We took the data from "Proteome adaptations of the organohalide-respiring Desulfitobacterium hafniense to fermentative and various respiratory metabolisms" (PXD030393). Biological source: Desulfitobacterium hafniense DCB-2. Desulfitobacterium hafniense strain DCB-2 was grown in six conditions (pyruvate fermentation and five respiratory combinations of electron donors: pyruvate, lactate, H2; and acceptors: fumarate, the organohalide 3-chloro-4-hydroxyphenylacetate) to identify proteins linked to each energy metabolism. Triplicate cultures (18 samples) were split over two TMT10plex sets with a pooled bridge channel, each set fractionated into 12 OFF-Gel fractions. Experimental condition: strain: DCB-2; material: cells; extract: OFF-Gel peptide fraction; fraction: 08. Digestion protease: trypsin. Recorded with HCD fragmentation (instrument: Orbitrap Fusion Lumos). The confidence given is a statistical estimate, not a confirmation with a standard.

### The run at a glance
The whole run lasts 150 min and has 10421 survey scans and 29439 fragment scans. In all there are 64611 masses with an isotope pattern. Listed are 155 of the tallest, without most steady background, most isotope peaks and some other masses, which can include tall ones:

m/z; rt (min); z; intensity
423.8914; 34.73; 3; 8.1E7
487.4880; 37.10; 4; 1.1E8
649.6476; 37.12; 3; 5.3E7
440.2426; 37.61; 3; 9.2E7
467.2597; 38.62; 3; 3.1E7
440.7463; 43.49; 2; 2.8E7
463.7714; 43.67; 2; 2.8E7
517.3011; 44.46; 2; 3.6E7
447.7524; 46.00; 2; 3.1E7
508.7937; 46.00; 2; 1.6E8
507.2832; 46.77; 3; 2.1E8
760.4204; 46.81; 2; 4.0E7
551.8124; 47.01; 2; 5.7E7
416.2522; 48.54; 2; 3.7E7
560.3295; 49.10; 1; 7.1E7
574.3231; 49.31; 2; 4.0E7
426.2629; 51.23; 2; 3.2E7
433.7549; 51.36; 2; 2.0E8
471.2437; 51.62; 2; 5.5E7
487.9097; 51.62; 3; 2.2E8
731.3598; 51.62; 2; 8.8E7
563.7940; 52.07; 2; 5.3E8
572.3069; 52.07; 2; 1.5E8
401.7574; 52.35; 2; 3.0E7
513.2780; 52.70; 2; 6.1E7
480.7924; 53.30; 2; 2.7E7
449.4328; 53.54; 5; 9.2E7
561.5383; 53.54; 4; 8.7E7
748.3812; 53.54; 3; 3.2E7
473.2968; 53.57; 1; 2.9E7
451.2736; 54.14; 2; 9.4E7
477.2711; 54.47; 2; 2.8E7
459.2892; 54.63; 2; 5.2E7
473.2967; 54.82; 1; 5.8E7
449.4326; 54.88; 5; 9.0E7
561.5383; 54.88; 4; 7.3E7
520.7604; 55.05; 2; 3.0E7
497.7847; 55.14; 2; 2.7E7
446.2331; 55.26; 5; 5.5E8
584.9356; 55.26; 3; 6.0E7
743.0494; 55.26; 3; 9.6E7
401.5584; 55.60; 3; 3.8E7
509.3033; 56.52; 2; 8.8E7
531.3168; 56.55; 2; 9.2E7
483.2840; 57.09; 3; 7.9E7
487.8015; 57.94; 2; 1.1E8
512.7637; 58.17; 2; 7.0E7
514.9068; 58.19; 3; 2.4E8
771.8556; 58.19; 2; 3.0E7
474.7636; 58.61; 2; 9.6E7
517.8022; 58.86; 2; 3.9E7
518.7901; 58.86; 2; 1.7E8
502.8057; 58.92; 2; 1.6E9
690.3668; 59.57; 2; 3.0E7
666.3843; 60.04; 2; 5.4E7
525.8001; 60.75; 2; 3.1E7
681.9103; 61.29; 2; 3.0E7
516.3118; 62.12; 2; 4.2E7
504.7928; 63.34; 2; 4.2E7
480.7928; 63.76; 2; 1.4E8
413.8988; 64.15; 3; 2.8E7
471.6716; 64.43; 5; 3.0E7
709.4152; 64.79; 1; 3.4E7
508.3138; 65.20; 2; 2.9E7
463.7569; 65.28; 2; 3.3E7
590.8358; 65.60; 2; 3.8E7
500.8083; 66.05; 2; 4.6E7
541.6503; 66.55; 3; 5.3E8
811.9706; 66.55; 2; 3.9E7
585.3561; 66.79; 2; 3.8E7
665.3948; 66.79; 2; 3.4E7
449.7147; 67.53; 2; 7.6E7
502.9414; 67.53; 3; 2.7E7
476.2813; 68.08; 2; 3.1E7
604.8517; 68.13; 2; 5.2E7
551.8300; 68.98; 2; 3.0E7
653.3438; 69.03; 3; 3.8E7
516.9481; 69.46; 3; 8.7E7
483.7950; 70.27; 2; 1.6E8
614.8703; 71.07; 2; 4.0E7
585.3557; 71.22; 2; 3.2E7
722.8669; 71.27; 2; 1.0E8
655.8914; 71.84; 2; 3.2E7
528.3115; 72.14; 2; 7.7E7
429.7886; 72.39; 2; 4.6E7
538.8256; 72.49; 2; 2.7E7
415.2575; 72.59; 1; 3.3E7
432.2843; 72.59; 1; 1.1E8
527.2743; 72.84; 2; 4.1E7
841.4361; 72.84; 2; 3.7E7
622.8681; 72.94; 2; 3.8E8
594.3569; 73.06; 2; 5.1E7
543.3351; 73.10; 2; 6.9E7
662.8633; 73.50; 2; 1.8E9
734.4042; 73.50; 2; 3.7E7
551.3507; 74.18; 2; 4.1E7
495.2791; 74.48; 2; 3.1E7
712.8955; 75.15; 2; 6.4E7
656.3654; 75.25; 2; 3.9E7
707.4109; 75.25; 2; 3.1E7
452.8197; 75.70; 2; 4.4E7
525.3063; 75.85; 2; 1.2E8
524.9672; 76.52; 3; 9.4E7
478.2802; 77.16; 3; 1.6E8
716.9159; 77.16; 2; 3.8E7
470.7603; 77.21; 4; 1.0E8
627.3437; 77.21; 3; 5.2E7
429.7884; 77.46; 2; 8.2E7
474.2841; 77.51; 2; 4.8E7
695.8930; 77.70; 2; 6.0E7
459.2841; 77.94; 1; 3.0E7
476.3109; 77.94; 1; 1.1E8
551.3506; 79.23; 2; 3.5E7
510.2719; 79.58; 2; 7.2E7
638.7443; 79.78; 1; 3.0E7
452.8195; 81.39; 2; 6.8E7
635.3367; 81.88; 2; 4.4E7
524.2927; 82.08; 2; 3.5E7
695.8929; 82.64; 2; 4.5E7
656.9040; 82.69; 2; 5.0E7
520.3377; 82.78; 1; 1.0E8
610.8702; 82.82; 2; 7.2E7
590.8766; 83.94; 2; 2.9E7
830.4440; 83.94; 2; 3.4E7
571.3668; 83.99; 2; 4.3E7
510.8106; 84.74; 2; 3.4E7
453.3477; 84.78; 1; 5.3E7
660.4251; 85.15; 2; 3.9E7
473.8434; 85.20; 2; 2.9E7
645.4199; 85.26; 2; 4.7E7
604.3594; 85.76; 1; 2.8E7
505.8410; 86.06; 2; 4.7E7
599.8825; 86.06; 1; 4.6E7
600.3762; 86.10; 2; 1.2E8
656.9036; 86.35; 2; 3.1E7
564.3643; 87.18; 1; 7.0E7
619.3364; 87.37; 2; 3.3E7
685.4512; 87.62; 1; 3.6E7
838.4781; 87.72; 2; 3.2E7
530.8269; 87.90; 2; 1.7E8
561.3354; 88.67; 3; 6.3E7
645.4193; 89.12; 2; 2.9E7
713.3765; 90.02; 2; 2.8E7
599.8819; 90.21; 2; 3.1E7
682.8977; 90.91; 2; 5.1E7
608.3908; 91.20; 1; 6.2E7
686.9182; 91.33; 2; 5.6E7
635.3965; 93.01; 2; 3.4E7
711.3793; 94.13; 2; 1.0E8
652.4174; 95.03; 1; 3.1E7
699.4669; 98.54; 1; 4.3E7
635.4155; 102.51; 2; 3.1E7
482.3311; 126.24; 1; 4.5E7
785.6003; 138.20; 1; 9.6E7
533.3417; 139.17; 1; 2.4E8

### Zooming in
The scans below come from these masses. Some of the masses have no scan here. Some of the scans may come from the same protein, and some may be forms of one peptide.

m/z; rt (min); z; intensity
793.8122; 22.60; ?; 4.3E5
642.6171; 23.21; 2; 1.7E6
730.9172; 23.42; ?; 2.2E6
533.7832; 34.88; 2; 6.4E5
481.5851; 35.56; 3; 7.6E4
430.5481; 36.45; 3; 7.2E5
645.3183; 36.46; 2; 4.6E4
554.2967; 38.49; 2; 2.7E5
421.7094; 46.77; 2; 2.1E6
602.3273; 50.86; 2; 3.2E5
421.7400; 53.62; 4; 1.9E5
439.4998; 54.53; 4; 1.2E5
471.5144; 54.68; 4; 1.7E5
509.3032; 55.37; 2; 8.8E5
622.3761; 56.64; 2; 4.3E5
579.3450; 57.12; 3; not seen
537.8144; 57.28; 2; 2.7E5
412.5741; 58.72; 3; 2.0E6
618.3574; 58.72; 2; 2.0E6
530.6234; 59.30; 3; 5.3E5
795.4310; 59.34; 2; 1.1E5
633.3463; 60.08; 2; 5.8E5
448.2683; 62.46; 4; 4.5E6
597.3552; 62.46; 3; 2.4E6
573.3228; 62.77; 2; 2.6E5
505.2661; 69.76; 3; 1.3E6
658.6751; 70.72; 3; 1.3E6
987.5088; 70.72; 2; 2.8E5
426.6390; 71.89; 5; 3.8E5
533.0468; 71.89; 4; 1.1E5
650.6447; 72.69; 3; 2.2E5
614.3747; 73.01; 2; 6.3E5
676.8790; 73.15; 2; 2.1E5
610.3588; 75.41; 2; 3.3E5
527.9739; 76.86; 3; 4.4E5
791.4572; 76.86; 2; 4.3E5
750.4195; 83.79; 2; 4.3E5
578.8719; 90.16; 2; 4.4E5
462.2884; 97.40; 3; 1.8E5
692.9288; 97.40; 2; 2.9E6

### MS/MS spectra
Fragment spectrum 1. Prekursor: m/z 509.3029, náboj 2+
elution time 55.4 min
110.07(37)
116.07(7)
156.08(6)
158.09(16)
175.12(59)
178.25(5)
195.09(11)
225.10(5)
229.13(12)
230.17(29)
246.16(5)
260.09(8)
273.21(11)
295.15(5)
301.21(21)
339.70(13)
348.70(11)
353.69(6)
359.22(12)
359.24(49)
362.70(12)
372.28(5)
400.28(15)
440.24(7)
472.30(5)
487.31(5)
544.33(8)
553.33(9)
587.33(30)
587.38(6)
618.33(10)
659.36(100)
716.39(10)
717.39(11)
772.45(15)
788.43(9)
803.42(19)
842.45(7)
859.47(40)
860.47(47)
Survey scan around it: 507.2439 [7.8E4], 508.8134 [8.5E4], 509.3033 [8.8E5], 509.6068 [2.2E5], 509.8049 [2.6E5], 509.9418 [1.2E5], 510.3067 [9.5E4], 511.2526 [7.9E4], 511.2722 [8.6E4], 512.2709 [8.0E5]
Possible sequences: {"[TMT6plex]-AVSGDIAR": 0.99}
From: Methyl-accepting chemotaxis sensory transducer (Dhaf_0686, B8FVW4)
Peak assignments:
158.09	y1-NH3
175.12	y1
229.13	y2-NH3
230.17	tag ion
246.16	y2
260.09	int. SGD
273.21	a1
301.21	b1
359.24	y3
372.28	a2
400.28	b2
487.31	b3
544.33	b4
618.33	y6
659.36	b5
717.39	y7
772.45	b6

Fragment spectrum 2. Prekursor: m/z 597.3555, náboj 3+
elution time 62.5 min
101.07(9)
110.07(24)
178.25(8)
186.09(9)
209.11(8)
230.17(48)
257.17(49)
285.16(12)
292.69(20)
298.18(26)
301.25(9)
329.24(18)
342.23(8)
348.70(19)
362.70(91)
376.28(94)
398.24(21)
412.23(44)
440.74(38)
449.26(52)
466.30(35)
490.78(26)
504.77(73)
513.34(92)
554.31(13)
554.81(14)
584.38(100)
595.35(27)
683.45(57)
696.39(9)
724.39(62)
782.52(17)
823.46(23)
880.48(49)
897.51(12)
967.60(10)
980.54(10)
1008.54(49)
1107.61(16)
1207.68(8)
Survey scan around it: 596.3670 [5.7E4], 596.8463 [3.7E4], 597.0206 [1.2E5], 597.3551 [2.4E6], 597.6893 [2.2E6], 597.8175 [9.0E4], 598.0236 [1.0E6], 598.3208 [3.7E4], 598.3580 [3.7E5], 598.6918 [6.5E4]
Possible sequences: {"[TMT6plex]-VHEEVGQVVAHK[TMT6plex]": 0.99}
From: Ketose-bisphosphate aldolase (Dhaf_2625, B8FVE2)
Peak assignments:
101.07	imm Q
110.07	imm H
186.09	int. GQ
209.11	int. AH
230.17	tag ion
257.17	y2²⁺
285.16	int. VGQ
292.69	y3²⁺
298.18	b3²⁺
301.25	a1
329.24	b1
342.23	y4²⁺
362.70	b4²⁺
376.28	y1
412.23	b5²⁺
440.74	b6²⁺
466.30	b2
504.77	b7²⁺
513.34	y2
554.31	b8²⁺
554.81	b8²⁺ M+1
584.38	y3
595.35	b3
683.45	y4
696.39	a4
724.39	b4
782.52	y5
823.46	b5
880.48	b6
967.60	y7
980.54	a7
1008.54	b7
1107.61	b8

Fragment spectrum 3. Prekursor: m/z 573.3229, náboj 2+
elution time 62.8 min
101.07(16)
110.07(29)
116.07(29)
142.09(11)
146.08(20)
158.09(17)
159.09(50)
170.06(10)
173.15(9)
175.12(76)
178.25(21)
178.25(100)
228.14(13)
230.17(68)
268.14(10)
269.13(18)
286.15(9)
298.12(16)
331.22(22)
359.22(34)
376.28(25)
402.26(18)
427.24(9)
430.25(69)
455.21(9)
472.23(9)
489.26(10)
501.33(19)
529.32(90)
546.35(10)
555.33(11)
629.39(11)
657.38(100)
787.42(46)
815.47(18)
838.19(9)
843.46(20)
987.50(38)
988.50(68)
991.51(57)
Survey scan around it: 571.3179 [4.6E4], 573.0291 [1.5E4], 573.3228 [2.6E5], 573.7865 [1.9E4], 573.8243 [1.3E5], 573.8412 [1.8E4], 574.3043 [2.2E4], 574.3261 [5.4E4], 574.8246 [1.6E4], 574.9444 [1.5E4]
Possible sequences: {"[TMT6plex]-EAVQWQR": 0.95}
From: TRAP dicarboxylate transporter, DctP subunit (Dhaf_4633, B8FXN3)
Peak assignments:
101.07	imm Q
158.09	y1-NH3
159.09	imm W
175.12	y1
228.14	int. VQ
230.17	tag ion
286.15	y2-NH3
331.22	a1
359.22	b1
402.26	a2
430.25	b2
472.23	y3-NH3
489.26	y3
501.33	a3
529.32	b3
629.39	a4
657.38	b4
787.42	y6
815.47	a5
843.46	b5

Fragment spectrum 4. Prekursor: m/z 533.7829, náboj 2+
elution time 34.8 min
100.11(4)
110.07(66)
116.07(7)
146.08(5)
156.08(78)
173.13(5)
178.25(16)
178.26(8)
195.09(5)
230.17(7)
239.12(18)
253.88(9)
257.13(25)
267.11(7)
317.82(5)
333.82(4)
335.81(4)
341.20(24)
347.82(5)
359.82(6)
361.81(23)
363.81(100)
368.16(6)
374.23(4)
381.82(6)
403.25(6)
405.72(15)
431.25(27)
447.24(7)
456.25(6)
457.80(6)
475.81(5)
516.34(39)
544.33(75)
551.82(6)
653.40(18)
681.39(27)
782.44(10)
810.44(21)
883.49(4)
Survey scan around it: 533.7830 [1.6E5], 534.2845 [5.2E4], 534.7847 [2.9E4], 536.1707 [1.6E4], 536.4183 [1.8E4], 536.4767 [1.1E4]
Possible sequences: {"[TMT6plex]-GSGIHETH": 0.99}
From: Nitrogen regulatory protein P-II (Dhaf_1144, B8G0Y8)
Peak assignments:
110.07	imm H
156.08	y1
230.17	tag ion
239.12	y2-H2O
257.13	y2
267.11	int. HE
341.20	b5²⁺
368.16	y3-H2O
374.23	b2
403.25	a3
405.72	b6²⁺
431.25	b3
447.24	b7-H2O²⁺
456.25	b7²⁺
516.34	a4
544.33	b4
653.40	a5
681.39	b5
782.44	a6
810.44	b6

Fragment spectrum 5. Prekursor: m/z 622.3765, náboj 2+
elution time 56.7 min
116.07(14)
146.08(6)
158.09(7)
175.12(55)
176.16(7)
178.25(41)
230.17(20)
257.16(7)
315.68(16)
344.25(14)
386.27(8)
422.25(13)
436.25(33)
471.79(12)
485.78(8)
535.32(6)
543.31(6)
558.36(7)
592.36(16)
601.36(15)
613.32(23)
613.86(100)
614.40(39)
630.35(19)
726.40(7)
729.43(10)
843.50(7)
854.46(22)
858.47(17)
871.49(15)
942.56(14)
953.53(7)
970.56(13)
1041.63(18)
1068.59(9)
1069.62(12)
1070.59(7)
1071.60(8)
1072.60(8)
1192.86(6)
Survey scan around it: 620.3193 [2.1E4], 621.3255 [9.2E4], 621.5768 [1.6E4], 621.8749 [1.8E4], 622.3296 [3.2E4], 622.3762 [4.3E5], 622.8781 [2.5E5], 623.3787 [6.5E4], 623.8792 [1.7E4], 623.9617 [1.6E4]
Possible sequences: {"[TMT6plex]-REDLQVVR": 0.99}
From: L-threonine dehydratase (ilvA, B8FYH6)
Peak assignments:
158.09	y1-NH3
175.12	y1
230.17	tag ion
257.16	y2-NH3
386.27	b1
436.25	b5²⁺
485.78	b6²⁺
535.32	b7²⁺
613.32	b3-NH3
613.86	p-NH3²⁺
614.40	y5
630.35	b3
726.40	b4-NH3
729.43	y6
843.50	a5
854.46	b5-NH3
858.47	y7
871.49	b5
942.56	a6
953.53	b6-NH3
970.56	b6
1041.63	a7
1069.62	b7

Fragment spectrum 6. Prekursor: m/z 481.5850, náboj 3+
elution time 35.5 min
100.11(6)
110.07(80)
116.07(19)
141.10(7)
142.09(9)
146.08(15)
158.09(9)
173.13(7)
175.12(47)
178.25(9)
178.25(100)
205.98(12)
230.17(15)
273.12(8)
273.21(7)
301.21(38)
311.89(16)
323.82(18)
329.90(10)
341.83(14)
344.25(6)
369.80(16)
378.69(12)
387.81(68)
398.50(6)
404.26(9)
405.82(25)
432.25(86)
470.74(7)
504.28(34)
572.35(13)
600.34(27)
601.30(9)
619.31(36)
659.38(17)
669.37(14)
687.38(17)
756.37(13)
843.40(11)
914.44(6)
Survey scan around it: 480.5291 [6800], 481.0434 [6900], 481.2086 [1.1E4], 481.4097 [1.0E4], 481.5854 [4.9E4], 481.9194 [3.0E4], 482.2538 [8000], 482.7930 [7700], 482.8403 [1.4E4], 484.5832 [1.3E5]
Possible sequences: {"[TMT6plex]-AMPASHDTIDR": 0.99}
From: D-lactate dehydrogenase (cytochrome) (Dhaf_3228, B8G1J4)
Peak assignments:
110.07	imm H
158.09	y1-NH3
175.12	y1
230.17	tag ion
273.12	y2-NH3
273.21	a1
301.21	b1
378.69	y6²⁺
404.26	a2
432.25	b2
504.28	y4
572.35	a4
600.34	b4
601.30	y5-H2O
619.31	y5
659.38	a5
669.37	b5-H2O
687.38	b5
756.37	y6
843.40	y7
914.44	y8

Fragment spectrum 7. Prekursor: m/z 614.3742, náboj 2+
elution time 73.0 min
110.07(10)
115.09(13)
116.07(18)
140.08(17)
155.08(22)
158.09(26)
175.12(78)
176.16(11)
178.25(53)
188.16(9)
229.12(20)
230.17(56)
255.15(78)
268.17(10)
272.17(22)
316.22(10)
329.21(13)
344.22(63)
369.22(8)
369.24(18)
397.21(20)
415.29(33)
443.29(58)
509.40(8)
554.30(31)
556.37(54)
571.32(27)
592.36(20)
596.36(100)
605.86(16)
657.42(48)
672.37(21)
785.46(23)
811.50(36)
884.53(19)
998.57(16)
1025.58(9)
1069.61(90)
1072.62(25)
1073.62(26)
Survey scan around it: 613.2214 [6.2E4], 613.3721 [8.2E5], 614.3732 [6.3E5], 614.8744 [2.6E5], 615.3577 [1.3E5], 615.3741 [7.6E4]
Possible sequences: {"[TMT6plex]-NVITPGLER": 0.99}
From: DUF438 domain-containing protein (Dhaf_2669, B8FW83)
Peak assignments:
155.08	int. PG
158.09	y1-NH3
175.12	y1
230.17	tag ion
268.17	int. PGL
316.22	a1
344.22	b1
369.22	int. ITPG
397.21	int. PGLE
415.29	a2
443.29	b2
554.30	y5-NH3
556.37	b3
571.32	y5
605.86	p-NH3²⁺
657.42	b4
672.37	y6
785.46	y7
811.50	b6
884.53	y8

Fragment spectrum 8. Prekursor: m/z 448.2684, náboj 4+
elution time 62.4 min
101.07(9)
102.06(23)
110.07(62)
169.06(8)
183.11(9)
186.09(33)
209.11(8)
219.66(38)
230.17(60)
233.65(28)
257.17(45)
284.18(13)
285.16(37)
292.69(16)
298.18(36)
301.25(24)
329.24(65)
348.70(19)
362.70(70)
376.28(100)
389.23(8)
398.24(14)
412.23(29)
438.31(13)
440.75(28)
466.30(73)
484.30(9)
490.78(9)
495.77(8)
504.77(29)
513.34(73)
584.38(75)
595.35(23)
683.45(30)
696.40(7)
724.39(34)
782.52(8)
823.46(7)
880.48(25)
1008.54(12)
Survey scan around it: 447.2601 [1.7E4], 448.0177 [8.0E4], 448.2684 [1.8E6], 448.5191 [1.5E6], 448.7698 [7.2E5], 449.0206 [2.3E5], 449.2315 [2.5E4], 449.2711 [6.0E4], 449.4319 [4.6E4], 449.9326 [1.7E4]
Same neutral mass as scan 2, at another charge and at about the same time. Shared peaks include that scan's b7²⁺, y1, y2, y2²⁺, y3, y3²⁺, y4 and y5.
Possible sequences: {"[TMT6plex]-VHEEVGQVVAHK[TMT6plex]": 0.99}
From: Ketose-bisphosphate aldolase (Dhaf_2625, B8FVE2)
Peak assignments:
101.07	imm Q
102.06	imm E
110.07	imm H
186.09	int. GQ
209.11	int. AH
230.17	tag ion
233.65	b2²⁺
257.17	y2²⁺
284.18	y3-NH3²⁺
285.16	int. VGQ
292.69	y3²⁺
298.18	b3²⁺
301.25	a1
329.24	b1
362.70	b4²⁺
376.28	y1
412.23	b5²⁺
438.31	a2
440.75	b6²⁺
466.30	b2
484.30	y7²⁺
495.77	b7-H2O²⁺
504.77	b7²⁺
513.34	y2
584.38	y3
595.35	b3
683.45	y4
696.40	a4
724.39	b4
782.52	y5
823.46	b5
880.48	b6
1008.54	b7

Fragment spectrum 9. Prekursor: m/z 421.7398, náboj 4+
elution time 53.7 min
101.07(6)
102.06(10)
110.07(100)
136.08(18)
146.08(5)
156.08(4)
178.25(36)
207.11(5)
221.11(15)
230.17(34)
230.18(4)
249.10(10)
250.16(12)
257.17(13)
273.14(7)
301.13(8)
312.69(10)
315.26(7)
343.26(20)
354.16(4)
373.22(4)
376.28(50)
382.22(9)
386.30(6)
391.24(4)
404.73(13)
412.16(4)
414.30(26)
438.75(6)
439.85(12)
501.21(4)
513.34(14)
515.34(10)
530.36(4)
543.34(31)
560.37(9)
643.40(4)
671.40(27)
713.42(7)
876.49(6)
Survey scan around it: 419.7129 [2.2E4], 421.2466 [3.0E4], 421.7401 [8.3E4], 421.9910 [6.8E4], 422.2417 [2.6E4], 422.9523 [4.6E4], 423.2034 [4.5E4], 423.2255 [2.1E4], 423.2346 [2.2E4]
Possible sequences: {"[TMT6plex]-LAEQHYAEHK[TMT6plex]": 0.99}
From: Nucleoside diphosphate kinase (ndk, B8FZD1)
Peak assignments:
101.07	imm Q
102.06	imm E
110.07	imm H
136.08	imm Y
230.17	tag ion
257.17	y2²⁺
273.14	int. HY-CO
301.13	int. HY
312.69	y3-H2O²⁺
315.26	a1
343.26	b1
376.28	y1
386.30	a2
404.73	b5²⁺
414.30	b2
438.75	y5²⁺
501.21	int. HYAE
513.34	y2
515.34	a3
543.34	b3
643.40	a4
671.40	b4
713.42	y4
876.49	y5

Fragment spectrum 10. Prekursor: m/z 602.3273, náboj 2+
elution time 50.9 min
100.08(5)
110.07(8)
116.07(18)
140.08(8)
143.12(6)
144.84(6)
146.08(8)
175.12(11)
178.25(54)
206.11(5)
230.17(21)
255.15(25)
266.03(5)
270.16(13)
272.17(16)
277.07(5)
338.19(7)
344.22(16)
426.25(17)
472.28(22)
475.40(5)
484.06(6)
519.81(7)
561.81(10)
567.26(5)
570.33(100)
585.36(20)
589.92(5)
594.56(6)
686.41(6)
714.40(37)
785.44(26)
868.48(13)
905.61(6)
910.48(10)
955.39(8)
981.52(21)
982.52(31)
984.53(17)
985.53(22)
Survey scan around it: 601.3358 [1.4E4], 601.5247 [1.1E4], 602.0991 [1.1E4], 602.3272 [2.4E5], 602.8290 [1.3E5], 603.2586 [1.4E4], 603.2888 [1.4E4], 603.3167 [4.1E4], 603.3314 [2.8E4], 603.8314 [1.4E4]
Possible sequences: {"[TMT6plex]-NQLEAM[Oxidation]PR": 0.99}
From: ATPase (Dhaf_0055, B8FY19)
Peak assignments:
175.12	y1
230.17	tag ion
255.15	y2-NH3
272.17	y2
344.22	b1
426.25	y4-CH4SO
472.28	b2
570.33	p-CH4SO²⁺
585.36	b3
686.41	a4
714.40	b4
785.44	b5
868.48	b6-CH4SO

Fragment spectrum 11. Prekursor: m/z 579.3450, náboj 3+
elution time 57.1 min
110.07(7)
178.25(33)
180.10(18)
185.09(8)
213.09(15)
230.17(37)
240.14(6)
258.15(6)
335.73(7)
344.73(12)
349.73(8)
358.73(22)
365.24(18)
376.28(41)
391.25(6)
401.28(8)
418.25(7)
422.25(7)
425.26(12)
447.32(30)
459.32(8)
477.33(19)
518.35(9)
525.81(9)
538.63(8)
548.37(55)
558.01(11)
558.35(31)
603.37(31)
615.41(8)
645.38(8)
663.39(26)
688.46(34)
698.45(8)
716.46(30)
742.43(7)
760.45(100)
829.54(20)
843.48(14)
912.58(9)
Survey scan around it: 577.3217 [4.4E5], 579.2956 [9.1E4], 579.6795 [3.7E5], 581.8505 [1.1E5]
Possible sequences: {"TK[TMT6plex]SGIIM[Oxidation]PDTAK[TMT6plex]": 0.99}
From: Co-chaperonin GroES (groES, B8FNT6)
Peak assignments:
185.09	int. PD-CO
213.09	int. PD
230.17	tag ion
240.14	int. SGI-H2O
258.15	int. SGI
349.73	b5-H2O²⁺
358.73	b5²⁺
376.28	y1
447.32	y2
459.32	b2
518.35	a3
548.37	y3
558.01	p-CH4SO³⁺
603.37	b4
615.41	int. K[TMT6plex]SGI
645.38	y4-H2O
663.39	y4
688.46	a5
698.45	b5-H2O
716.46	b5
742.43	y5-H2O
760.45	y5
829.54	b6
843.48	y6-CH4SO
912.58	b7-CH4SO

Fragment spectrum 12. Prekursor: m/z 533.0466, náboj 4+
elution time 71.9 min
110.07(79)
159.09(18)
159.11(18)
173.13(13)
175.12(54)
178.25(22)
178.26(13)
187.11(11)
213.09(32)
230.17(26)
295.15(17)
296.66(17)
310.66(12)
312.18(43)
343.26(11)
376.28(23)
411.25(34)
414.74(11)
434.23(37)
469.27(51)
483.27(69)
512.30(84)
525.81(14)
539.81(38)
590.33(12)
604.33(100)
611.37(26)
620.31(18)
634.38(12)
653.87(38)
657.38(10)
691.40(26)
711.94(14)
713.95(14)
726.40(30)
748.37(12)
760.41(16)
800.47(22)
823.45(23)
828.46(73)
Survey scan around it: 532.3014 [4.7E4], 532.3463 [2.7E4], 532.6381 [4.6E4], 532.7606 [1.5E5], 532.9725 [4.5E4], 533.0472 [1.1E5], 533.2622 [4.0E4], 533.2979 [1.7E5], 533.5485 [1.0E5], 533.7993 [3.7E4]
Possible sequences: {"[TMT6plex]-IYQGHHLEVPDVTVHR": 0.99}
From: Diacylglycerol kinase catalytic region (Dhaf_0869, B8FX46)
Peak assignments:
110.07	imm H
175.12	y1
213.09	int. PD
230.17	tag ion
295.15	y2-NH3
312.18	y2
343.26	b1
411.25	y3
414.74	b5²⁺
483.27	b6²⁺
512.30	y4
539.81	b7²⁺
604.33	b8²⁺
611.37	y5
634.38	b3
653.87	b9²⁺
691.40	b4
726.40	y6
800.47	a5
823.45	y7
828.46	b5

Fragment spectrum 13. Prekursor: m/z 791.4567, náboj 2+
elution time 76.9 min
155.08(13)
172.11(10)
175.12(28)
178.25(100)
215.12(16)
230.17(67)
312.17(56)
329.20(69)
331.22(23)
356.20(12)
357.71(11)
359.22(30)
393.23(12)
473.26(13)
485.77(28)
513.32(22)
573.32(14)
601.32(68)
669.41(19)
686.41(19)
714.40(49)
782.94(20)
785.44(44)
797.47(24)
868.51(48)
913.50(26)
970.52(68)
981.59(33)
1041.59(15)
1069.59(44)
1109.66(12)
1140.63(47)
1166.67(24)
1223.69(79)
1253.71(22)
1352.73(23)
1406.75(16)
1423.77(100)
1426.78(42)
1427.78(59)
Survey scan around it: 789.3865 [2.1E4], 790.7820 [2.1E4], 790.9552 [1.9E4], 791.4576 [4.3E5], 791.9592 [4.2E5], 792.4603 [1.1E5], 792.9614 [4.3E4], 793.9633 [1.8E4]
Possible sequences: {"[TMT6plex]-EGGQLAQGVALPGR": 0.99}
From: PhoH family protein (Dhaf_3602, B8FQT2)
Peak assignments:
155.08	int. PG
175.12	y1
215.12	y2-NH3
230.17	tag ion
312.17	y3-NH3
329.20	y3
331.22	a1
356.20	int. GGQL
359.22	b1
473.26	b3
513.32	y5
573.32	a4
601.32	b4
669.41	y7
686.41	a5
714.40	b5
782.94	p-NH3²⁺
785.44	b6
797.47	y8
868.51	y9
913.50	b7
970.52	b8
981.59	y10
1041.59	a9
1069.59	b9
1109.66	y11
1140.63	b10
1166.67	y12
1223.69	y13
1253.71	b11

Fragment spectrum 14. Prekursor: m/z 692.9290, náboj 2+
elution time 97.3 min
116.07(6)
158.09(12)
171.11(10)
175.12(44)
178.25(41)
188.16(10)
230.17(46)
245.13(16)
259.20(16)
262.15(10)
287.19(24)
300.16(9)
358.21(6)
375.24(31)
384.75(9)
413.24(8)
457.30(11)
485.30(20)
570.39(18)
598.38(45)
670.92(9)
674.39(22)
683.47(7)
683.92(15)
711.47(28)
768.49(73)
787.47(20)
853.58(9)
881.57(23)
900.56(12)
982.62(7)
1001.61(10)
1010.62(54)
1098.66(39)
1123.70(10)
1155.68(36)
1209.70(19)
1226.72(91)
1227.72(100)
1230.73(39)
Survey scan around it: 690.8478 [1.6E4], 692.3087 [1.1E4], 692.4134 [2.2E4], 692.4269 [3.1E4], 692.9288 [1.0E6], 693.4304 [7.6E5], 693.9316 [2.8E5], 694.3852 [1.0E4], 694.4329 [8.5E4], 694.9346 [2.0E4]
Possible sequences: {"[TMT6plex]-GPTLIGIELSR": 0.99}
From: L-threonine dehydratase (ilvA, B8FYH6)
Peak assignments:
158.09	y1-NH3
171.11	int. IG
175.12	y1
230.17	tag ion
245.13	y2-NH3
259.20	a1
262.15	y2
287.19	b1
300.16	int. GIE
358.21	y3-NH3
375.24	y3
413.24	int. IGIE
457.30	a3
485.30	b3
570.39	a4
598.38	b4
674.39	y6
683.47	a5
683.92	p-H2O²⁺
711.47	b5
768.49	b6
787.47	y7
853.58	a7
881.57	b7
900.56	y8
982.62	a8
1001.61	y9
1010.62	b8
1098.66	y10
1123.70	b9

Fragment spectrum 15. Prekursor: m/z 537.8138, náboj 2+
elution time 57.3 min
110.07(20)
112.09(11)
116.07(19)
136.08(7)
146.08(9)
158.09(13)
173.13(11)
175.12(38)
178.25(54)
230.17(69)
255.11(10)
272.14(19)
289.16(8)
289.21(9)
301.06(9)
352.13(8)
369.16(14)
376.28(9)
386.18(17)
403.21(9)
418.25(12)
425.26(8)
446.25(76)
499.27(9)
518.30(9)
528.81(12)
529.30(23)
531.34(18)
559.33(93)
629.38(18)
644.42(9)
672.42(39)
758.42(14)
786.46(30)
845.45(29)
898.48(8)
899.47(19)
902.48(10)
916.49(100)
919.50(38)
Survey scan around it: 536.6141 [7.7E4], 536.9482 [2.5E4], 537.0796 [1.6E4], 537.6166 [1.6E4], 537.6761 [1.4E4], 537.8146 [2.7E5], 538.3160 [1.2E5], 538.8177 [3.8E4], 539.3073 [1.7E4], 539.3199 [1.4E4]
Possible sequences: {"[TMT6plex]-SELINNR": 0.99}
From: DUF438 domain-containing protein (Dhaf_2669, B8FW83)
Peak assignments:
112.09	imm R-NH3
158.09	y1-NH3
175.12	y1
230.17	tag ion
272.14	y2-NH3
289.16	y2
289.21	a1
386.18	y3-NH3
403.21	y3
418.25	a2
446.25	b2
499.27	y4-NH3
528.81	p-H2O²⁺
529.30	p-NH3²⁺
531.34	a3
559.33	b3
629.38	y5
644.42	a4
672.42	b4
758.42	y6
786.46	b5

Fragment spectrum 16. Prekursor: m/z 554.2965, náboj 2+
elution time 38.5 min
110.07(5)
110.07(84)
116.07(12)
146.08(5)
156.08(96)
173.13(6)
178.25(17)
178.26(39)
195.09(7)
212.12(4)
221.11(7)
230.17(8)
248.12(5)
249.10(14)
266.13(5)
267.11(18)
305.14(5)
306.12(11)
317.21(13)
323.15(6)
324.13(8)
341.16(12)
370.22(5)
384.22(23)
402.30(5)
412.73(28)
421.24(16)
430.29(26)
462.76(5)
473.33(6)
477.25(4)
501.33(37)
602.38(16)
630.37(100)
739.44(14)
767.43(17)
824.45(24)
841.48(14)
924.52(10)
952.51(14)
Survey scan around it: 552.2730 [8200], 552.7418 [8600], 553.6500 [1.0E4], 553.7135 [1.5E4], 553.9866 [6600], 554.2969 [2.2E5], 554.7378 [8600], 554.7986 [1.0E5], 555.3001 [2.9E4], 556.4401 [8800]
Possible sequences: {"[TMT6plex]-SLAEHGQH": 0.99}
From: 4Fe-4S ferredoxin iron-sulfur binding domain protein (Dhaf_2122, B8FS20)
Peak assignments:
110.07	imm H
156.08	y1
195.09	int. HG
230.17	tag ion
266.13	y2-H2O
267.11	y2-NH3
317.21	b1
323.15	y3-H2O
324.13	y3-NH3
341.16	y3
384.22	b5²⁺
402.30	a2
412.73	b6²⁺
430.29	b2
473.33	a3
501.33	b3
602.38	a4
630.37	b4
739.44	a5
767.43	b5
824.45	b6
924.52	a7
952.51	b7

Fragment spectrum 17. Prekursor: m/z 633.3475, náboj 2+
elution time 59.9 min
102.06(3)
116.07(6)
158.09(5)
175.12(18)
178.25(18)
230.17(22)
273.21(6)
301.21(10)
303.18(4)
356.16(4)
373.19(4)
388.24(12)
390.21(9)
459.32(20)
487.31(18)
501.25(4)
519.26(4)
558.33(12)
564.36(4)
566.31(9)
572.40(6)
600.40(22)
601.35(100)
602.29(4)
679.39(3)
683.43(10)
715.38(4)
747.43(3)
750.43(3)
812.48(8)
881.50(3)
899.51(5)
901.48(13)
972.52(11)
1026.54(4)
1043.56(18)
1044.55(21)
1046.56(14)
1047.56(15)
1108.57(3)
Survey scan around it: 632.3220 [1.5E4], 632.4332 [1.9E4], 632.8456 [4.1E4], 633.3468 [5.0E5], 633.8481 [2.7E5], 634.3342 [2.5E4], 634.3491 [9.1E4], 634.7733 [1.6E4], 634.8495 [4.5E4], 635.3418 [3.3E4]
Possible sequences: {"[TMT6plex]-ASVLM[Oxidation]ESQR": 0.99}
From: Metal dependent phosphohydrolase (Dhaf_4279, B8FUL4)
Peak assignments:
102.06	imm E
158.09	y1-NH3
175.12	y1
230.17	tag ion
273.21	a1
301.21	b1
303.18	y2
373.19	y3-NH3
388.24	b2
390.21	y3
459.32	a3
487.31	b3
501.25	y4-H2O
519.26	y4
572.40	a4
600.40	b4
601.35	p-CH4SO²⁺
602.29	y5-CH4SO
683.43	b5-CH4SO
715.38	y6-CH4SO
747.43	b5
812.48	b6-CH4SO
899.51	b7-CH4SO
901.48	y8-CH4SO

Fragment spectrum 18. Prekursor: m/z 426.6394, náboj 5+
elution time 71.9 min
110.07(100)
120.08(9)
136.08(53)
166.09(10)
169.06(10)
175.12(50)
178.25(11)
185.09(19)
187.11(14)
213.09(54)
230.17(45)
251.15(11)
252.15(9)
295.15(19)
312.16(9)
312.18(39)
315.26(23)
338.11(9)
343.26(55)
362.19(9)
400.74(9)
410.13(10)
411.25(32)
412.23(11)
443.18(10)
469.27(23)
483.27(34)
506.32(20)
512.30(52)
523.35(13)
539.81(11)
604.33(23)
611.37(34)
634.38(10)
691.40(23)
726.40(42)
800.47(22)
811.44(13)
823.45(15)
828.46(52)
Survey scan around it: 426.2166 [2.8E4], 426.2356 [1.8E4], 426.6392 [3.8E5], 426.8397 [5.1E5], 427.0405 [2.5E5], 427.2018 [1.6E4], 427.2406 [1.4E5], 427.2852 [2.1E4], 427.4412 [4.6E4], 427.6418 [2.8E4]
Same neutral mass as scan 12, at another charge and at about the same time. Recurring here: that scan's b8²⁺, y1, y2, y3, y4, y5, y6 and y7.
Possible sequences: {"[TMT6plex]-IYQGHHLEVPDVTVHR": 0.99}
From: Diacylglycerol kinase catalytic region (Dhaf_0869, B8FX46)
Peak assignments:
110.07	imm H
136.08	imm Y
175.12	y1
185.09	int. PD-CO
213.09	int. PD
230.17	tag ion
251.15	int. HL
295.15	y2-NH3
312.16	int. VPD
312.18	y2
315.26	a1
343.26	b1
411.25	y3
412.23	y7²⁺
483.27	b6²⁺
506.32	b2
512.30	y4
539.81	b7²⁺
604.33	b8²⁺
611.37	y5
634.38	b3
691.40	b4
726.40	y6
800.47	a5
811.44	b5-NH3
823.45	y7
828.46	b5

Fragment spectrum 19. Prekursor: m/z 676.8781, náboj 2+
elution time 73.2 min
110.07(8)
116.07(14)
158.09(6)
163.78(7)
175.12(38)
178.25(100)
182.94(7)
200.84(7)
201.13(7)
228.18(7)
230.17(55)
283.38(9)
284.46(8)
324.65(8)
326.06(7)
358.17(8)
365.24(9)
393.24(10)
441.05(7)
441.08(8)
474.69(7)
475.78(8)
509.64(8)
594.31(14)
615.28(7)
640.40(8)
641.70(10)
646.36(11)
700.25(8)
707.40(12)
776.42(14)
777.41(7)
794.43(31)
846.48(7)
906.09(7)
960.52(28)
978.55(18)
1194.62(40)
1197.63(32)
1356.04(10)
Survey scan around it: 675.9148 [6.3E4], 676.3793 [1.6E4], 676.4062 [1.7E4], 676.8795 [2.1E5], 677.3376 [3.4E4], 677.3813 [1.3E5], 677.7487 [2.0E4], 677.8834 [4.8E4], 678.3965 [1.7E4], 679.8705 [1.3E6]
Possible sequences: {"[TMT6plex]-YNSISIAAER": 0.98}
From: Transcriptional regulator, LysR family (Dhaf_4866, B8G0C5)
Peak assignments:
158.09	y1-NH3
175.12	y1
230.17	tag ion
358.17	y3-NH3
365.24	a1
393.24	b1
594.31	b3
646.36	y6
707.40	b4
776.42	b5-H2O
777.41	b5-NH3
794.43	b5
846.48	y8
960.52	y9
978.55	b7

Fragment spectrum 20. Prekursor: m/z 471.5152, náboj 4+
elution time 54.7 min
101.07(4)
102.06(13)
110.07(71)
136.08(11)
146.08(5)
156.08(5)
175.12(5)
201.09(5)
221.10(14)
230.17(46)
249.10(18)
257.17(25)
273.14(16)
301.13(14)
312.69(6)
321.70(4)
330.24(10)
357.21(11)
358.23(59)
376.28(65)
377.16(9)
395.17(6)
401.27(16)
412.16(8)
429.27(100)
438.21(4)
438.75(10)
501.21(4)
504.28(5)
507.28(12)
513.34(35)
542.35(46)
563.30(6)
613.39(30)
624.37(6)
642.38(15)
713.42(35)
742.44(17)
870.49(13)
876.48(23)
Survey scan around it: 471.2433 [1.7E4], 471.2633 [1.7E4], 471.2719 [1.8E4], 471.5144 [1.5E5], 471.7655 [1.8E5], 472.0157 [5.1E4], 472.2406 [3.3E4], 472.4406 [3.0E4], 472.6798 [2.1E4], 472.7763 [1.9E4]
Relative to scan 9, this peptide measures about 199.10 Da heavier. The peaks in common include that scan's y1, y2, y2²⁺, y4, y5 and y5²⁺. Shifted by that mass, divided by the ion's charge: that scan's b1 to 542.35 (b3 here), b2 to 613.39 (b4 here), b3 to 742.44 (b5 here), b4 to 870.49 (b6 here), b5²⁺ to 504.28 (b7²⁺ here).
Possible sequences: {"[TMT6plex]-QALAEQHYAEHK[TMT6plex]": 0.99}
From: Nucleoside diphosphate kinase (ndk, B8FZD1)
Peak assignments:
101.07	imm Q
102.06	imm E
110.07	imm H
136.08	imm Y
201.09	int. AE
230.17	tag ion
257.17	y2²⁺
273.14	int. HY-CO
301.13	int. HY
312.69	y3-H2O²⁺
321.70	y3²⁺
330.24	a1
357.21	y4²⁺
358.23	b1
376.28	y1
377.16	int. EQH-H2O
395.17	int. EQH
401.27	a2
429.27	b2
438.75	y5²⁺
501.21	int. HYAE
504.28	b7²⁺
507.28	y6²⁺
513.34	y2
542.35	b3
613.39	b4
624.37	y3-H2O
642.38	y3
713.42	y4
742.44	b5
870.49	b6
876.48	y5

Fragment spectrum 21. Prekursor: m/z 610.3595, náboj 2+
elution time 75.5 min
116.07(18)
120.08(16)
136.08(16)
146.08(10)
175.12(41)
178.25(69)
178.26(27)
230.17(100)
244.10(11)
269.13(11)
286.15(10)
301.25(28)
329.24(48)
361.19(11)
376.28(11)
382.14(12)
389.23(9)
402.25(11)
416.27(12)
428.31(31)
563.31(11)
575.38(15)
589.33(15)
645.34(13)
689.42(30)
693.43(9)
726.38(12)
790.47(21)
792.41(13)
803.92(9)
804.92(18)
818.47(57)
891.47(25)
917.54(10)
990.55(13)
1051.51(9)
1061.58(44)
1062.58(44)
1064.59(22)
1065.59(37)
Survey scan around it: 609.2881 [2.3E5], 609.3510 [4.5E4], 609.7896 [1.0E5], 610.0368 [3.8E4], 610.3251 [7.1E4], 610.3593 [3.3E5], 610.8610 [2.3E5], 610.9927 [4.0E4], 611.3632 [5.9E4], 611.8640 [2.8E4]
Possible sequences: {"[TMT6plex]-VVFNEVQR": 0.99}
From: 2-hydroxyglutaryl-CoA dehydratase D-component (Dhaf_4399, B8FVK2)
Peak assignments:
120.08	imm F
175.12	y1
230.17	tag ion
286.15	y2-NH3
301.25	a1
329.24	b1
361.19	int. VFN
402.25	y3
428.31	b2
575.38	b3
645.34	y5
689.42	b4
790.47	a5
792.41	y6
818.47	b5
891.47	y7
917.54	b6

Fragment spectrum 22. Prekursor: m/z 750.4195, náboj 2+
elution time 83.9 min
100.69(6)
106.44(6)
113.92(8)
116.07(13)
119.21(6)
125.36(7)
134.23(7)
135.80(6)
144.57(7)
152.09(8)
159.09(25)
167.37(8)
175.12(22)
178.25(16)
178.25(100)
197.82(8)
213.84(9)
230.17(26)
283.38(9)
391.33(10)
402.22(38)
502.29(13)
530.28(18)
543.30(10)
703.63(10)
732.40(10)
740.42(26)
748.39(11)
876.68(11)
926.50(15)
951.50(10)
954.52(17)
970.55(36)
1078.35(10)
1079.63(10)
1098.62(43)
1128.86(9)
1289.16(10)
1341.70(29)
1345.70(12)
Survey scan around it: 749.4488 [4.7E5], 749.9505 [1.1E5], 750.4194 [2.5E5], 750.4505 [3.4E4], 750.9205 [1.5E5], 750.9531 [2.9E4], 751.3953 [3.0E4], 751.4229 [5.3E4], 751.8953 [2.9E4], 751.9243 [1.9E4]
Possible sequences: {"[TMT6plex]-GDQPIWTQVAR": 0.80}
From: Flagellar hook-length control protein (Dhaf_4126, B8FTP3), if the peptide is right
Peak assignments:
159.09	imm W
175.12	y1
230.17	tag ion
402.22	b2
502.29	a3
530.28	b3
740.42	b5
926.50	b6
970.55	y8
1098.62	y9

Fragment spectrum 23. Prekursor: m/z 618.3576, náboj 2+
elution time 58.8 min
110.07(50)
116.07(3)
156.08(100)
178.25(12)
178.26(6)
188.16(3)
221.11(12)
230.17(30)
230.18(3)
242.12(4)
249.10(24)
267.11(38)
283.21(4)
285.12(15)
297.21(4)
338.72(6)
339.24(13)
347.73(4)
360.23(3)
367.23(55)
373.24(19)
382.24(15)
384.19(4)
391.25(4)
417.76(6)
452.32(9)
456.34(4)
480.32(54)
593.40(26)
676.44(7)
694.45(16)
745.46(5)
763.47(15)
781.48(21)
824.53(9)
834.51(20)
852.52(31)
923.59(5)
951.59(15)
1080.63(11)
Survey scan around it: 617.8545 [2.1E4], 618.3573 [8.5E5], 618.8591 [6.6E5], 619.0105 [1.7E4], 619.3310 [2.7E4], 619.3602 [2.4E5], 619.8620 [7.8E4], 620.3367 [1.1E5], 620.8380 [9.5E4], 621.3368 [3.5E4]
Possible sequences: {"[TMT6plex]-HIITSAVEH": 0.99}
From: Cysteine desulfurase IscS (iscS, B8FQR1)
Peak assignments:
110.07	imm H
156.08	y1
230.17	tag ion
267.11	y2-H2O
285.12	y2
338.72	b4-H2O²⁺
339.24	a1
347.73	b4²⁺
367.23	b1
382.24	b5-H2O²⁺
384.19	y3
391.25	b5²⁺
417.76	b6-H2O²⁺
452.32	a2
480.32	b2
593.40	b3
676.44	b4-H2O
694.45	b4
763.47	b5-H2O
781.48	b5
824.53	a6
834.51	b6-H2O
852.52	b6
923.59	a7
951.59	b7
1080.63	b8

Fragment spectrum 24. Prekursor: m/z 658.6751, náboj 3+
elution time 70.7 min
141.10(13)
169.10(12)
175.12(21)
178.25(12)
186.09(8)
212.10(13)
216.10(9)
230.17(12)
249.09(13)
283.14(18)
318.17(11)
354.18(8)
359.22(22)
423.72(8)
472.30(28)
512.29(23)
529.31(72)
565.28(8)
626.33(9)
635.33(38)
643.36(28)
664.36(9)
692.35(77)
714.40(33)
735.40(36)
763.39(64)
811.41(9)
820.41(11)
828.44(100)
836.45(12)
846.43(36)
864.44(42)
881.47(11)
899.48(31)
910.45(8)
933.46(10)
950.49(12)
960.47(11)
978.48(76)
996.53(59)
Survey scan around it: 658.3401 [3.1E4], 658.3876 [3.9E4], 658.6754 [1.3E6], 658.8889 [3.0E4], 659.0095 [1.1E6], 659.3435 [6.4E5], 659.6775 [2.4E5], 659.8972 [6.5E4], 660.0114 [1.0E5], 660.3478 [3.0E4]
Possible sequences: {"[TMT6plex]-ELM[Dioxidation]GATNPANANPGSIR": 0.90}
From: Nucleoside diphosphate kinase (ndk, B8FZD1)
Peak assignments:
141.10	int. PA-CO
169.10	int. PA
175.12	y1
186.09	int. AN
212.10	int. NP
216.10	int. TN
230.17	tag ion
283.14	int. NPA
354.18	int. PANA
359.22	b1
472.30	b2
512.29	y5-NH3
529.31	y5
565.28	int. PANANP
626.33	y6-NH3
635.33	b3
643.36	y6
664.36	a4
692.35	b4
714.40	y7
735.40	a5
763.39	b5
811.41	y8-NH3
828.44	y8
836.45	a6
846.43	b6-H2O
864.44	b6
881.47	y9-H2O
899.48	y9
950.49	a7
960.47	b7-H2O
978.48	b7
996.53	y10

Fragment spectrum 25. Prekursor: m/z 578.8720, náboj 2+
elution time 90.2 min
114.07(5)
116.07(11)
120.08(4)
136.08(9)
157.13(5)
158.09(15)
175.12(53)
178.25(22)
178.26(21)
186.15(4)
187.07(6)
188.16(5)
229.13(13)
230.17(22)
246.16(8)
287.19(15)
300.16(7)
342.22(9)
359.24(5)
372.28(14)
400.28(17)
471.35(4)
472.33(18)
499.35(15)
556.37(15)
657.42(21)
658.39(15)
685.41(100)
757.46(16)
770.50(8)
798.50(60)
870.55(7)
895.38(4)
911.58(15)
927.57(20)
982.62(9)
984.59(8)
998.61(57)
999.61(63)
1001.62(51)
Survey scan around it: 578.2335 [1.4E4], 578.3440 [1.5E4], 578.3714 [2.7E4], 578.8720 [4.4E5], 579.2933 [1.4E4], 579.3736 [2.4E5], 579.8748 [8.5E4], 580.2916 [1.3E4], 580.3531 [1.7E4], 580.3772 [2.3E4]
Possible sequences: {"[TMT6plex]-GLVGQ[Deamidated]IIAR": 0.99}
From: Nucleoside diphosphate kinase (ndk, B8FZD1)
Peak assignments:
158.09	y1-NH3
175.12	y1
187.07	int. GQ[Deamidated]
229.13	y2-NH3
230.17	tag ion
246.16	y2
287.19	b1
300.16	int. GQ[Deamidated]I
342.22	y3-NH3
359.24	y3
372.28	a2
400.28	b2
471.35	a3
472.33	y4
499.35	b3
556.37	b4
657.42	a5
658.39	y6
685.41	b5
757.46	y7
770.50	a6
798.50	b6
870.55	y8
911.58	b7
982.62	b8

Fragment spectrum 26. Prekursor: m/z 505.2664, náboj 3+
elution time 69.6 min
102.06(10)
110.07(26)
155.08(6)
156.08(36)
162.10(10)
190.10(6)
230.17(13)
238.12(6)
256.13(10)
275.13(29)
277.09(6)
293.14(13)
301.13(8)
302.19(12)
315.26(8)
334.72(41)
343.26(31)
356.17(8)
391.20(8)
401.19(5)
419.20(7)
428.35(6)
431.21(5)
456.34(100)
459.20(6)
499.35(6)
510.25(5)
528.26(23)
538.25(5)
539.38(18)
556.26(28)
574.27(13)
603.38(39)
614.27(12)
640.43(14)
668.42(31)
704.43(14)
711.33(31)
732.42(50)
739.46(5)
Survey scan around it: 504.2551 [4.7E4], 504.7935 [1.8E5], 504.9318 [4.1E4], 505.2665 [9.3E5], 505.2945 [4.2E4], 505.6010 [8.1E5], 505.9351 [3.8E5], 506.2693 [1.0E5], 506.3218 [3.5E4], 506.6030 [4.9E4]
Possible sequences: {"[TMT6plex]-LLM[Oxidation]EAPGTYHH": 0.99}
From: Metal dependent phosphohydrolase (Dhaf_4279, B8FUL4)
Peak assignments:
102.06	imm E
110.07	imm H
155.08	int. PG
156.08	y1
230.17	tag ion
238.12	int. PGT-H2O
256.13	int. PGT
275.13	y2-H2O
277.09	int. M[Oxidation]E
293.14	y2
301.13	int. YH
315.26	a1
343.26	b1
356.17	y6²⁺
419.20	int. PGTY
428.35	a2
456.34	b2
459.20	int. GTYH
539.38	b3-CH4SO
556.26	int. PGTYH
603.38	b3
614.27	y5
668.42	b4-CH4SO
704.43	a4
711.33	y6
732.42	b4
739.46	b5-CH4SO

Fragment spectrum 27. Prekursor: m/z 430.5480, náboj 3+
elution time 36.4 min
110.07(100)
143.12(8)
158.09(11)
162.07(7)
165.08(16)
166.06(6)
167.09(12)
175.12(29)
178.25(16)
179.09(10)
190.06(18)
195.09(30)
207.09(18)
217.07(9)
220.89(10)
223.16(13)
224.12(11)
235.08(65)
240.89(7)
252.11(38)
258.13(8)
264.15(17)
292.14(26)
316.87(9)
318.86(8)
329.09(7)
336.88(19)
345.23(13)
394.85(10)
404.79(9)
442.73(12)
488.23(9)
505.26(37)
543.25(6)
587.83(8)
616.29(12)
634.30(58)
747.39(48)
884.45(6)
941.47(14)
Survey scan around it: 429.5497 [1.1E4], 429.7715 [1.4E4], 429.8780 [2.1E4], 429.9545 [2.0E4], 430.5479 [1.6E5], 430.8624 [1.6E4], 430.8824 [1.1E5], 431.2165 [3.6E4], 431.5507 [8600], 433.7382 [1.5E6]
Possible sequences: {"NHPGHIEC[Carbamidomethyl]GIR": 0.99}
From: Carboxynorspermidine decarboxylase (Dhaf_1556, B8FP81)
Peak assignments:
110.07	imm H
158.09	y1-NH3
167.09	int. GH-CO
175.12	y1
195.09	int. GH
224.12	a2
235.08	b2-NH3
252.11	b2
292.14	int. HPG
345.23	y3
442.73	y7²⁺
488.23	y4-NH3
505.26	y4
543.25	b5
616.29	y5-H2O
634.30	y5
747.39	y6
884.45	y7
941.47	y8

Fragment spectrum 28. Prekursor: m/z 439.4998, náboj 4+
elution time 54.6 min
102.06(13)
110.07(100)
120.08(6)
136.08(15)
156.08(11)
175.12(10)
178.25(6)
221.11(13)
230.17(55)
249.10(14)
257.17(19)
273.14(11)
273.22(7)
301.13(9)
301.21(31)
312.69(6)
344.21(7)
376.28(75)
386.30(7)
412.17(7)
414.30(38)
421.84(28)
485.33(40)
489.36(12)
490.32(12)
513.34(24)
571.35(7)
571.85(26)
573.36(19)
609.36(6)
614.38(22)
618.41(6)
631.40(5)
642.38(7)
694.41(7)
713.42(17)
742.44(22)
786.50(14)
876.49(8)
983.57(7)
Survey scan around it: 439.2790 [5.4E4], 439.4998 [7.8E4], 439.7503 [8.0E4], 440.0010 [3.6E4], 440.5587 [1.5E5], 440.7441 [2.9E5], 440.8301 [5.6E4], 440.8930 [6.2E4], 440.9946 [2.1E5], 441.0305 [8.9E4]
Against scan 9, the neutral mass is about 71.04 Da heavier. Shared peaks include scan 9's y1, y2, y2²⁺, y4 and y5. Shifted by that mass: that scan's b1 to 414.30 (b2 here), b2 to 485.33 (b3 here), b3 to 614.38 (b4 here), b4 to 742.44 (b5 here).
Possible sequences: {"[TMT6plex]-ALAEQHYAEHK[TMT6plex]": 0.99}
From: Nucleoside diphosphate kinase (ndk, B8FZD1)
Peak assignments:
102.06	imm E
110.07	imm H
136.08	imm Y
230.17	tag ion
257.17	y2²⁺
273.14	int. HY-CO
273.22	a1
301.13	int. HY
301.21	b1
312.69	y3-H2O²⁺
376.28	y1
386.30	a2
414.30	b2
485.33	b3
513.34	y2
614.38	b4
642.38	y3
713.42	y4
742.44	b5
876.49	y5

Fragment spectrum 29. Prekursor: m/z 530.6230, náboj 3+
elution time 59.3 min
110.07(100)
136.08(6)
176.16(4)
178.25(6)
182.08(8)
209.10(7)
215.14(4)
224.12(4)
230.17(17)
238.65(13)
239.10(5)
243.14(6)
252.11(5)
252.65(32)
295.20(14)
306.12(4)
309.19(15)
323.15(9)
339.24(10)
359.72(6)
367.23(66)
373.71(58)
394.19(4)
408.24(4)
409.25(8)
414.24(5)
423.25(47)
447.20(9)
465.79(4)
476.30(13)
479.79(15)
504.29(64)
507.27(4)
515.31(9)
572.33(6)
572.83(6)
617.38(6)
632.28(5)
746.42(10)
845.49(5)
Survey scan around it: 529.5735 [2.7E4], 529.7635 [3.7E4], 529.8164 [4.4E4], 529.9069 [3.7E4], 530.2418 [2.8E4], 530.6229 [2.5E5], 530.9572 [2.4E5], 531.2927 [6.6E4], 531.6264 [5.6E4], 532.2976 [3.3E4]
Possible sequences: {"[TMT6plex]-HHIEVLANHAGY": 0.99}
From: Pyrimidine-nucleoside phosphorylase (Dhaf_3447, B8FPN3)
Peak assignments:
110.07	imm H
136.08	imm Y
182.08	y1
209.10	int. HA
215.14	int. IE-CO
224.12	int. NH-CO
230.17	tag ion
239.10	y2
243.14	int. IE
252.11	int. NH
252.65	b2²⁺
309.19	b3²⁺
323.15	int. ANH
339.24	a1
367.23	b1
373.71	b4²⁺
394.19	int. ANHA
414.24	b5-H2O²⁺
423.25	b5²⁺
447.20	y4
476.30	a2
479.79	b6²⁺
504.29	b2
515.31	b7²⁺
572.33	b8²⁺
572.83	b8²⁺ M+1
617.38	b3
632.28	y6
746.42	b4
845.49	b5

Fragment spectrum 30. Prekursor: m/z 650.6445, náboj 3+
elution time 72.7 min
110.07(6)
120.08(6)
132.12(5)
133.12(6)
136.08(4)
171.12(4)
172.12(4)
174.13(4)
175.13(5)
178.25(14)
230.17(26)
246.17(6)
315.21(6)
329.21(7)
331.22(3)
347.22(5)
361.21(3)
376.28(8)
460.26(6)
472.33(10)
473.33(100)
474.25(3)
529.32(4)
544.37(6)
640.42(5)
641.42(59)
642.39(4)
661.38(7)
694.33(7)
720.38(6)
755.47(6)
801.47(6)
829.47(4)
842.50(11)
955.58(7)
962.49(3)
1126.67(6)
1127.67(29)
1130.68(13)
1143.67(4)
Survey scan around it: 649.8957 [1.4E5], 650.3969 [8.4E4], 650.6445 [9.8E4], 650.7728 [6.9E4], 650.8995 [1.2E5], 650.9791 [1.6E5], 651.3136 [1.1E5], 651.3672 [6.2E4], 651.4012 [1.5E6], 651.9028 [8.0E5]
Possible sequences: {"[TMT6plex]-ETPYAGNFM[Oxidation]GYGQNR": 0.75}
From: Peptidase M24 (Dhaf_2855, B8FXF9), if the peptide is right
Peak assignments:
120.08	imm F
136.08	imm Y
230.17	tag ion
331.22	a1
460.26	b2
474.25	y4
529.32	a3
694.33	y6
720.38	b4
962.49	b7

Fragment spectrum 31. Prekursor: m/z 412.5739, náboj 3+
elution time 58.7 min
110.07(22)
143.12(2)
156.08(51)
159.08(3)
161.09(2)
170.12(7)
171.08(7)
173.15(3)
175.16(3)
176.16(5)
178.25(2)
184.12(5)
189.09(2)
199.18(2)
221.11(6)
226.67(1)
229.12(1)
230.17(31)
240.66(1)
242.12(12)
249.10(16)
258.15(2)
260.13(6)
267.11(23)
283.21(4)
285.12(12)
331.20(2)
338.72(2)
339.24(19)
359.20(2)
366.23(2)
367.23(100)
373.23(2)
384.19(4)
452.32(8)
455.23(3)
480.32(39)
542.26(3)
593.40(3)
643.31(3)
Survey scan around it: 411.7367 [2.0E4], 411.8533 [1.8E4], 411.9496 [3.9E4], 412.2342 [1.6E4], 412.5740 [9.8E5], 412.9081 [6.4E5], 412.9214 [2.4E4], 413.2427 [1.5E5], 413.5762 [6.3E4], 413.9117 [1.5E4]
The same neutral mass as scan 23, at another charge and at about the same time. The peaks in common include scan 23's b1, b2, b3, y1, y2 and y3.
Possible sequences: {"[TMT6plex]-HIITSAVEH": 0.99}
From: Cysteine desulfurase IscS (iscS, B8FQR1)
Peak assignments:
110.07	imm H
156.08	y1
159.08	int. SA
161.09	int. TS-CO
171.08	int. TS-H2O
184.12	b1²⁺
189.09	int. TS
229.12	int. VE
230.17	tag ion
240.66	b2²⁺
242.12	int. TSA-H2O
258.15	int. SAV
260.13	int. TSA
267.11	y2-H2O
285.12	y2
338.72	b4-H2O²⁺
339.24	a1
359.20	int. TSAV
367.23	b1
384.19	y3
452.32	a2
455.23	y4
480.32	b2
542.26	y5
593.40	b3
643.31	y6

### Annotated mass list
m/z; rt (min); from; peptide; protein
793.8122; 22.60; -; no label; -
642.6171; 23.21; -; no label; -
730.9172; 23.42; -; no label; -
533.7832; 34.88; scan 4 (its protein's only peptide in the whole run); [TMT6plex]-GSGIHETH; Nitrogen regulatory protein P-II (B8G0Y8) (rests on one peptide)
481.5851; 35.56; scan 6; [TMT6plex]-AMPASHDTIDR; D-lactate dehydrogenase (cytochrome) (B8G1J4)
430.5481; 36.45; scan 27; NHPGHIEC[Carbamidomethyl]GIR; Carboxynorspermidine decarboxylase (B8FP81)
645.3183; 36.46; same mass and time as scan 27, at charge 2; NHPGHIEC[Carbamidomethyl]GIR; Carboxynorspermidine decarboxylase (B8FP81)
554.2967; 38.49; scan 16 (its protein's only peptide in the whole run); [TMT6plex]-SLAEHGQH; 4Fe-4S ferredoxin iron-sulfur binding domain protein (B8FS20) (rests on one peptide)
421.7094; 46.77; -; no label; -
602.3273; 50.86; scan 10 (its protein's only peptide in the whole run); [TMT6plex]-NQLEAM[Oxidation]PR; ATPase (B8FY19) (rests on one peptide)
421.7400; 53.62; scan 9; [TMT6plex]-LAEQHYAEHK[TMT6plex]; ndk
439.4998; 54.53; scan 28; [TMT6plex]-ALAEQHYAEHK[TMT6plex]; ndk
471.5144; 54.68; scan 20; [TMT6plex]-QALAEQHYAEHK[TMT6plex]; ndk
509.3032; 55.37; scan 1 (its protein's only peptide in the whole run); [TMT6plex]-AVSGDIAR; Methyl-accepting chemotaxis sensory transducer (B8FVW4) (rests on one peptide)
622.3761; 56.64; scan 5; [TMT6plex]-REDLQVVR; ilvA
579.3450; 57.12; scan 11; TK[TMT6plex]SGIIM[Oxidation]PDTAK[TMT6plex]; groES
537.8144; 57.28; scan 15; [TMT6plex]-SELINNR; DUF438 domain-containing protein (B8FW83)
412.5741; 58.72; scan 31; [TMT6plex]-HIITSAVEH; iscS
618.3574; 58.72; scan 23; [TMT6plex]-HIITSAVEH; iscS
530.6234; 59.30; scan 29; [TMT6plex]-HHIEVLANHAGY; Pyrimidine-nucleoside phosphorylase (B8FPN3)
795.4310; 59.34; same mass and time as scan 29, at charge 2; [TMT6plex]-HHIEVLANHAGY; Pyrimidine-nucleoside phosphorylase (B8FPN3)
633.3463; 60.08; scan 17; [TMT6plex]-ASVLM[Oxidation]ESQR; Metal dependent phosphohydrolase (B8FUL4)
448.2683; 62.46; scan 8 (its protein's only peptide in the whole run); [TMT6plex]-VHEEVGQVVAHK[TMT6plex]; Ketose-bisphosphate aldolase (B8FVE2) (rests on one peptide)
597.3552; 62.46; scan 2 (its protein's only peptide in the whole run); [TMT6plex]-VHEEVGQVVAHK[TMT6plex]; Ketose-bisphosphate aldolase (B8FVE2) (rests on one peptide)
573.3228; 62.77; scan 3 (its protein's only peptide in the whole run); [TMT6plex]-EAVQWQR; TRAP dicarboxylate transporter, DctP subunit (B8FXN3) (rests on one peptide)
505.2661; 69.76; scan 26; [TMT6plex]-LLM[Oxidation]EAPGTYHH; Metal dependent phosphohydrolase (B8FUL4)
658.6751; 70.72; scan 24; [TMT6plex]-ELM[Dioxidation]GATNPANANPGSIR; ndk
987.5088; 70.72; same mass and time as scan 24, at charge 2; [TMT6plex]-ELM[Dioxidation]GATNPANANPGSIR; ndk
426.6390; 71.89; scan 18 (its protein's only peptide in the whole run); [TMT6plex]-IYQGHHLEVPDVTVHR; Diacylglycerol kinase catalytic region (B8FX46) (rests on one peptide)
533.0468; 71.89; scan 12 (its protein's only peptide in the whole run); [TMT6plex]-IYQGHHLEVPDVTVHR; Diacylglycerol kinase catalytic region (B8FX46) (rests on one peptide)
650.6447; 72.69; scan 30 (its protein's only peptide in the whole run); [TMT6plex]-ETPYAGNFM[Oxidation]GYGQNR (uncertain); Peptidase M24 (B8FXF9), if the peptide is right (rests on one peptide)
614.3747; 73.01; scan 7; [TMT6plex]-NVITPGLER; DUF438 domain-containing protein (B8FW83)
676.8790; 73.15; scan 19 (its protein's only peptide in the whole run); [TMT6plex]-YNSISIAAER; Transcriptional regulator, LysR family (B8G0C5) (rests on one peptide)
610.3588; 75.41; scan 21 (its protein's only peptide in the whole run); [TMT6plex]-VVFNEVQR; 2-hydroxyglutaryl-CoA dehydratase D-component (B8FVK2) (rests on one peptide)
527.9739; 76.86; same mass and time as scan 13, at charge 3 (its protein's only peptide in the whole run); [TMT6plex]-EGGQLAQGVALPGR; PhoH family protein (B8FQT2) (rests on one peptide)
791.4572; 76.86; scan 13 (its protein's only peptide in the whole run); [TMT6plex]-EGGQLAQGVALPGR; PhoH family protein (B8FQT2) (rests on one peptide)
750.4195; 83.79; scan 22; [TMT6plex]-GDQPIWTQVAR (uncertain); Flagellar hook-length control protein (B8FTP3), if the peptide is right
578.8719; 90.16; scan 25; [TMT6plex]-GLVGQ[Deamidated]IIAR; ndk
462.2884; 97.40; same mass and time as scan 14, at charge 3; [TMT6plex]-GPTLIGIELSR; ilvA
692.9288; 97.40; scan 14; [TMT6plex]-GPTLIGIELSR; ilvA

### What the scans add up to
- Scans 5 and 14: 2 peptides of L-threonine dehydratase (ilvA, B8FYH6). These scans cover residues 43-50 and 373-383 of its 415 residues.
- Scans 7 and 15: 2 peptides of DUF438 domain-containing protein (Dhaf_2669, B8FW83). These scans cover residues 2-8 and 112-120 of its 410 residues.
- Scans 9, 20, 24, 25 and 28: 5 peptides of Nucleoside diphosphate kinase (ndk, B8FZD1). These scans cover residues 16-24, 42-53 and 86-102 of its 149 residues.
- Scans 17 and 26: 2 peptides of Metal dependent phosphohydrolase (Dhaf_4279, B8FUL4). These scans cover residues 230-238 and 491-501 of its 746 residues.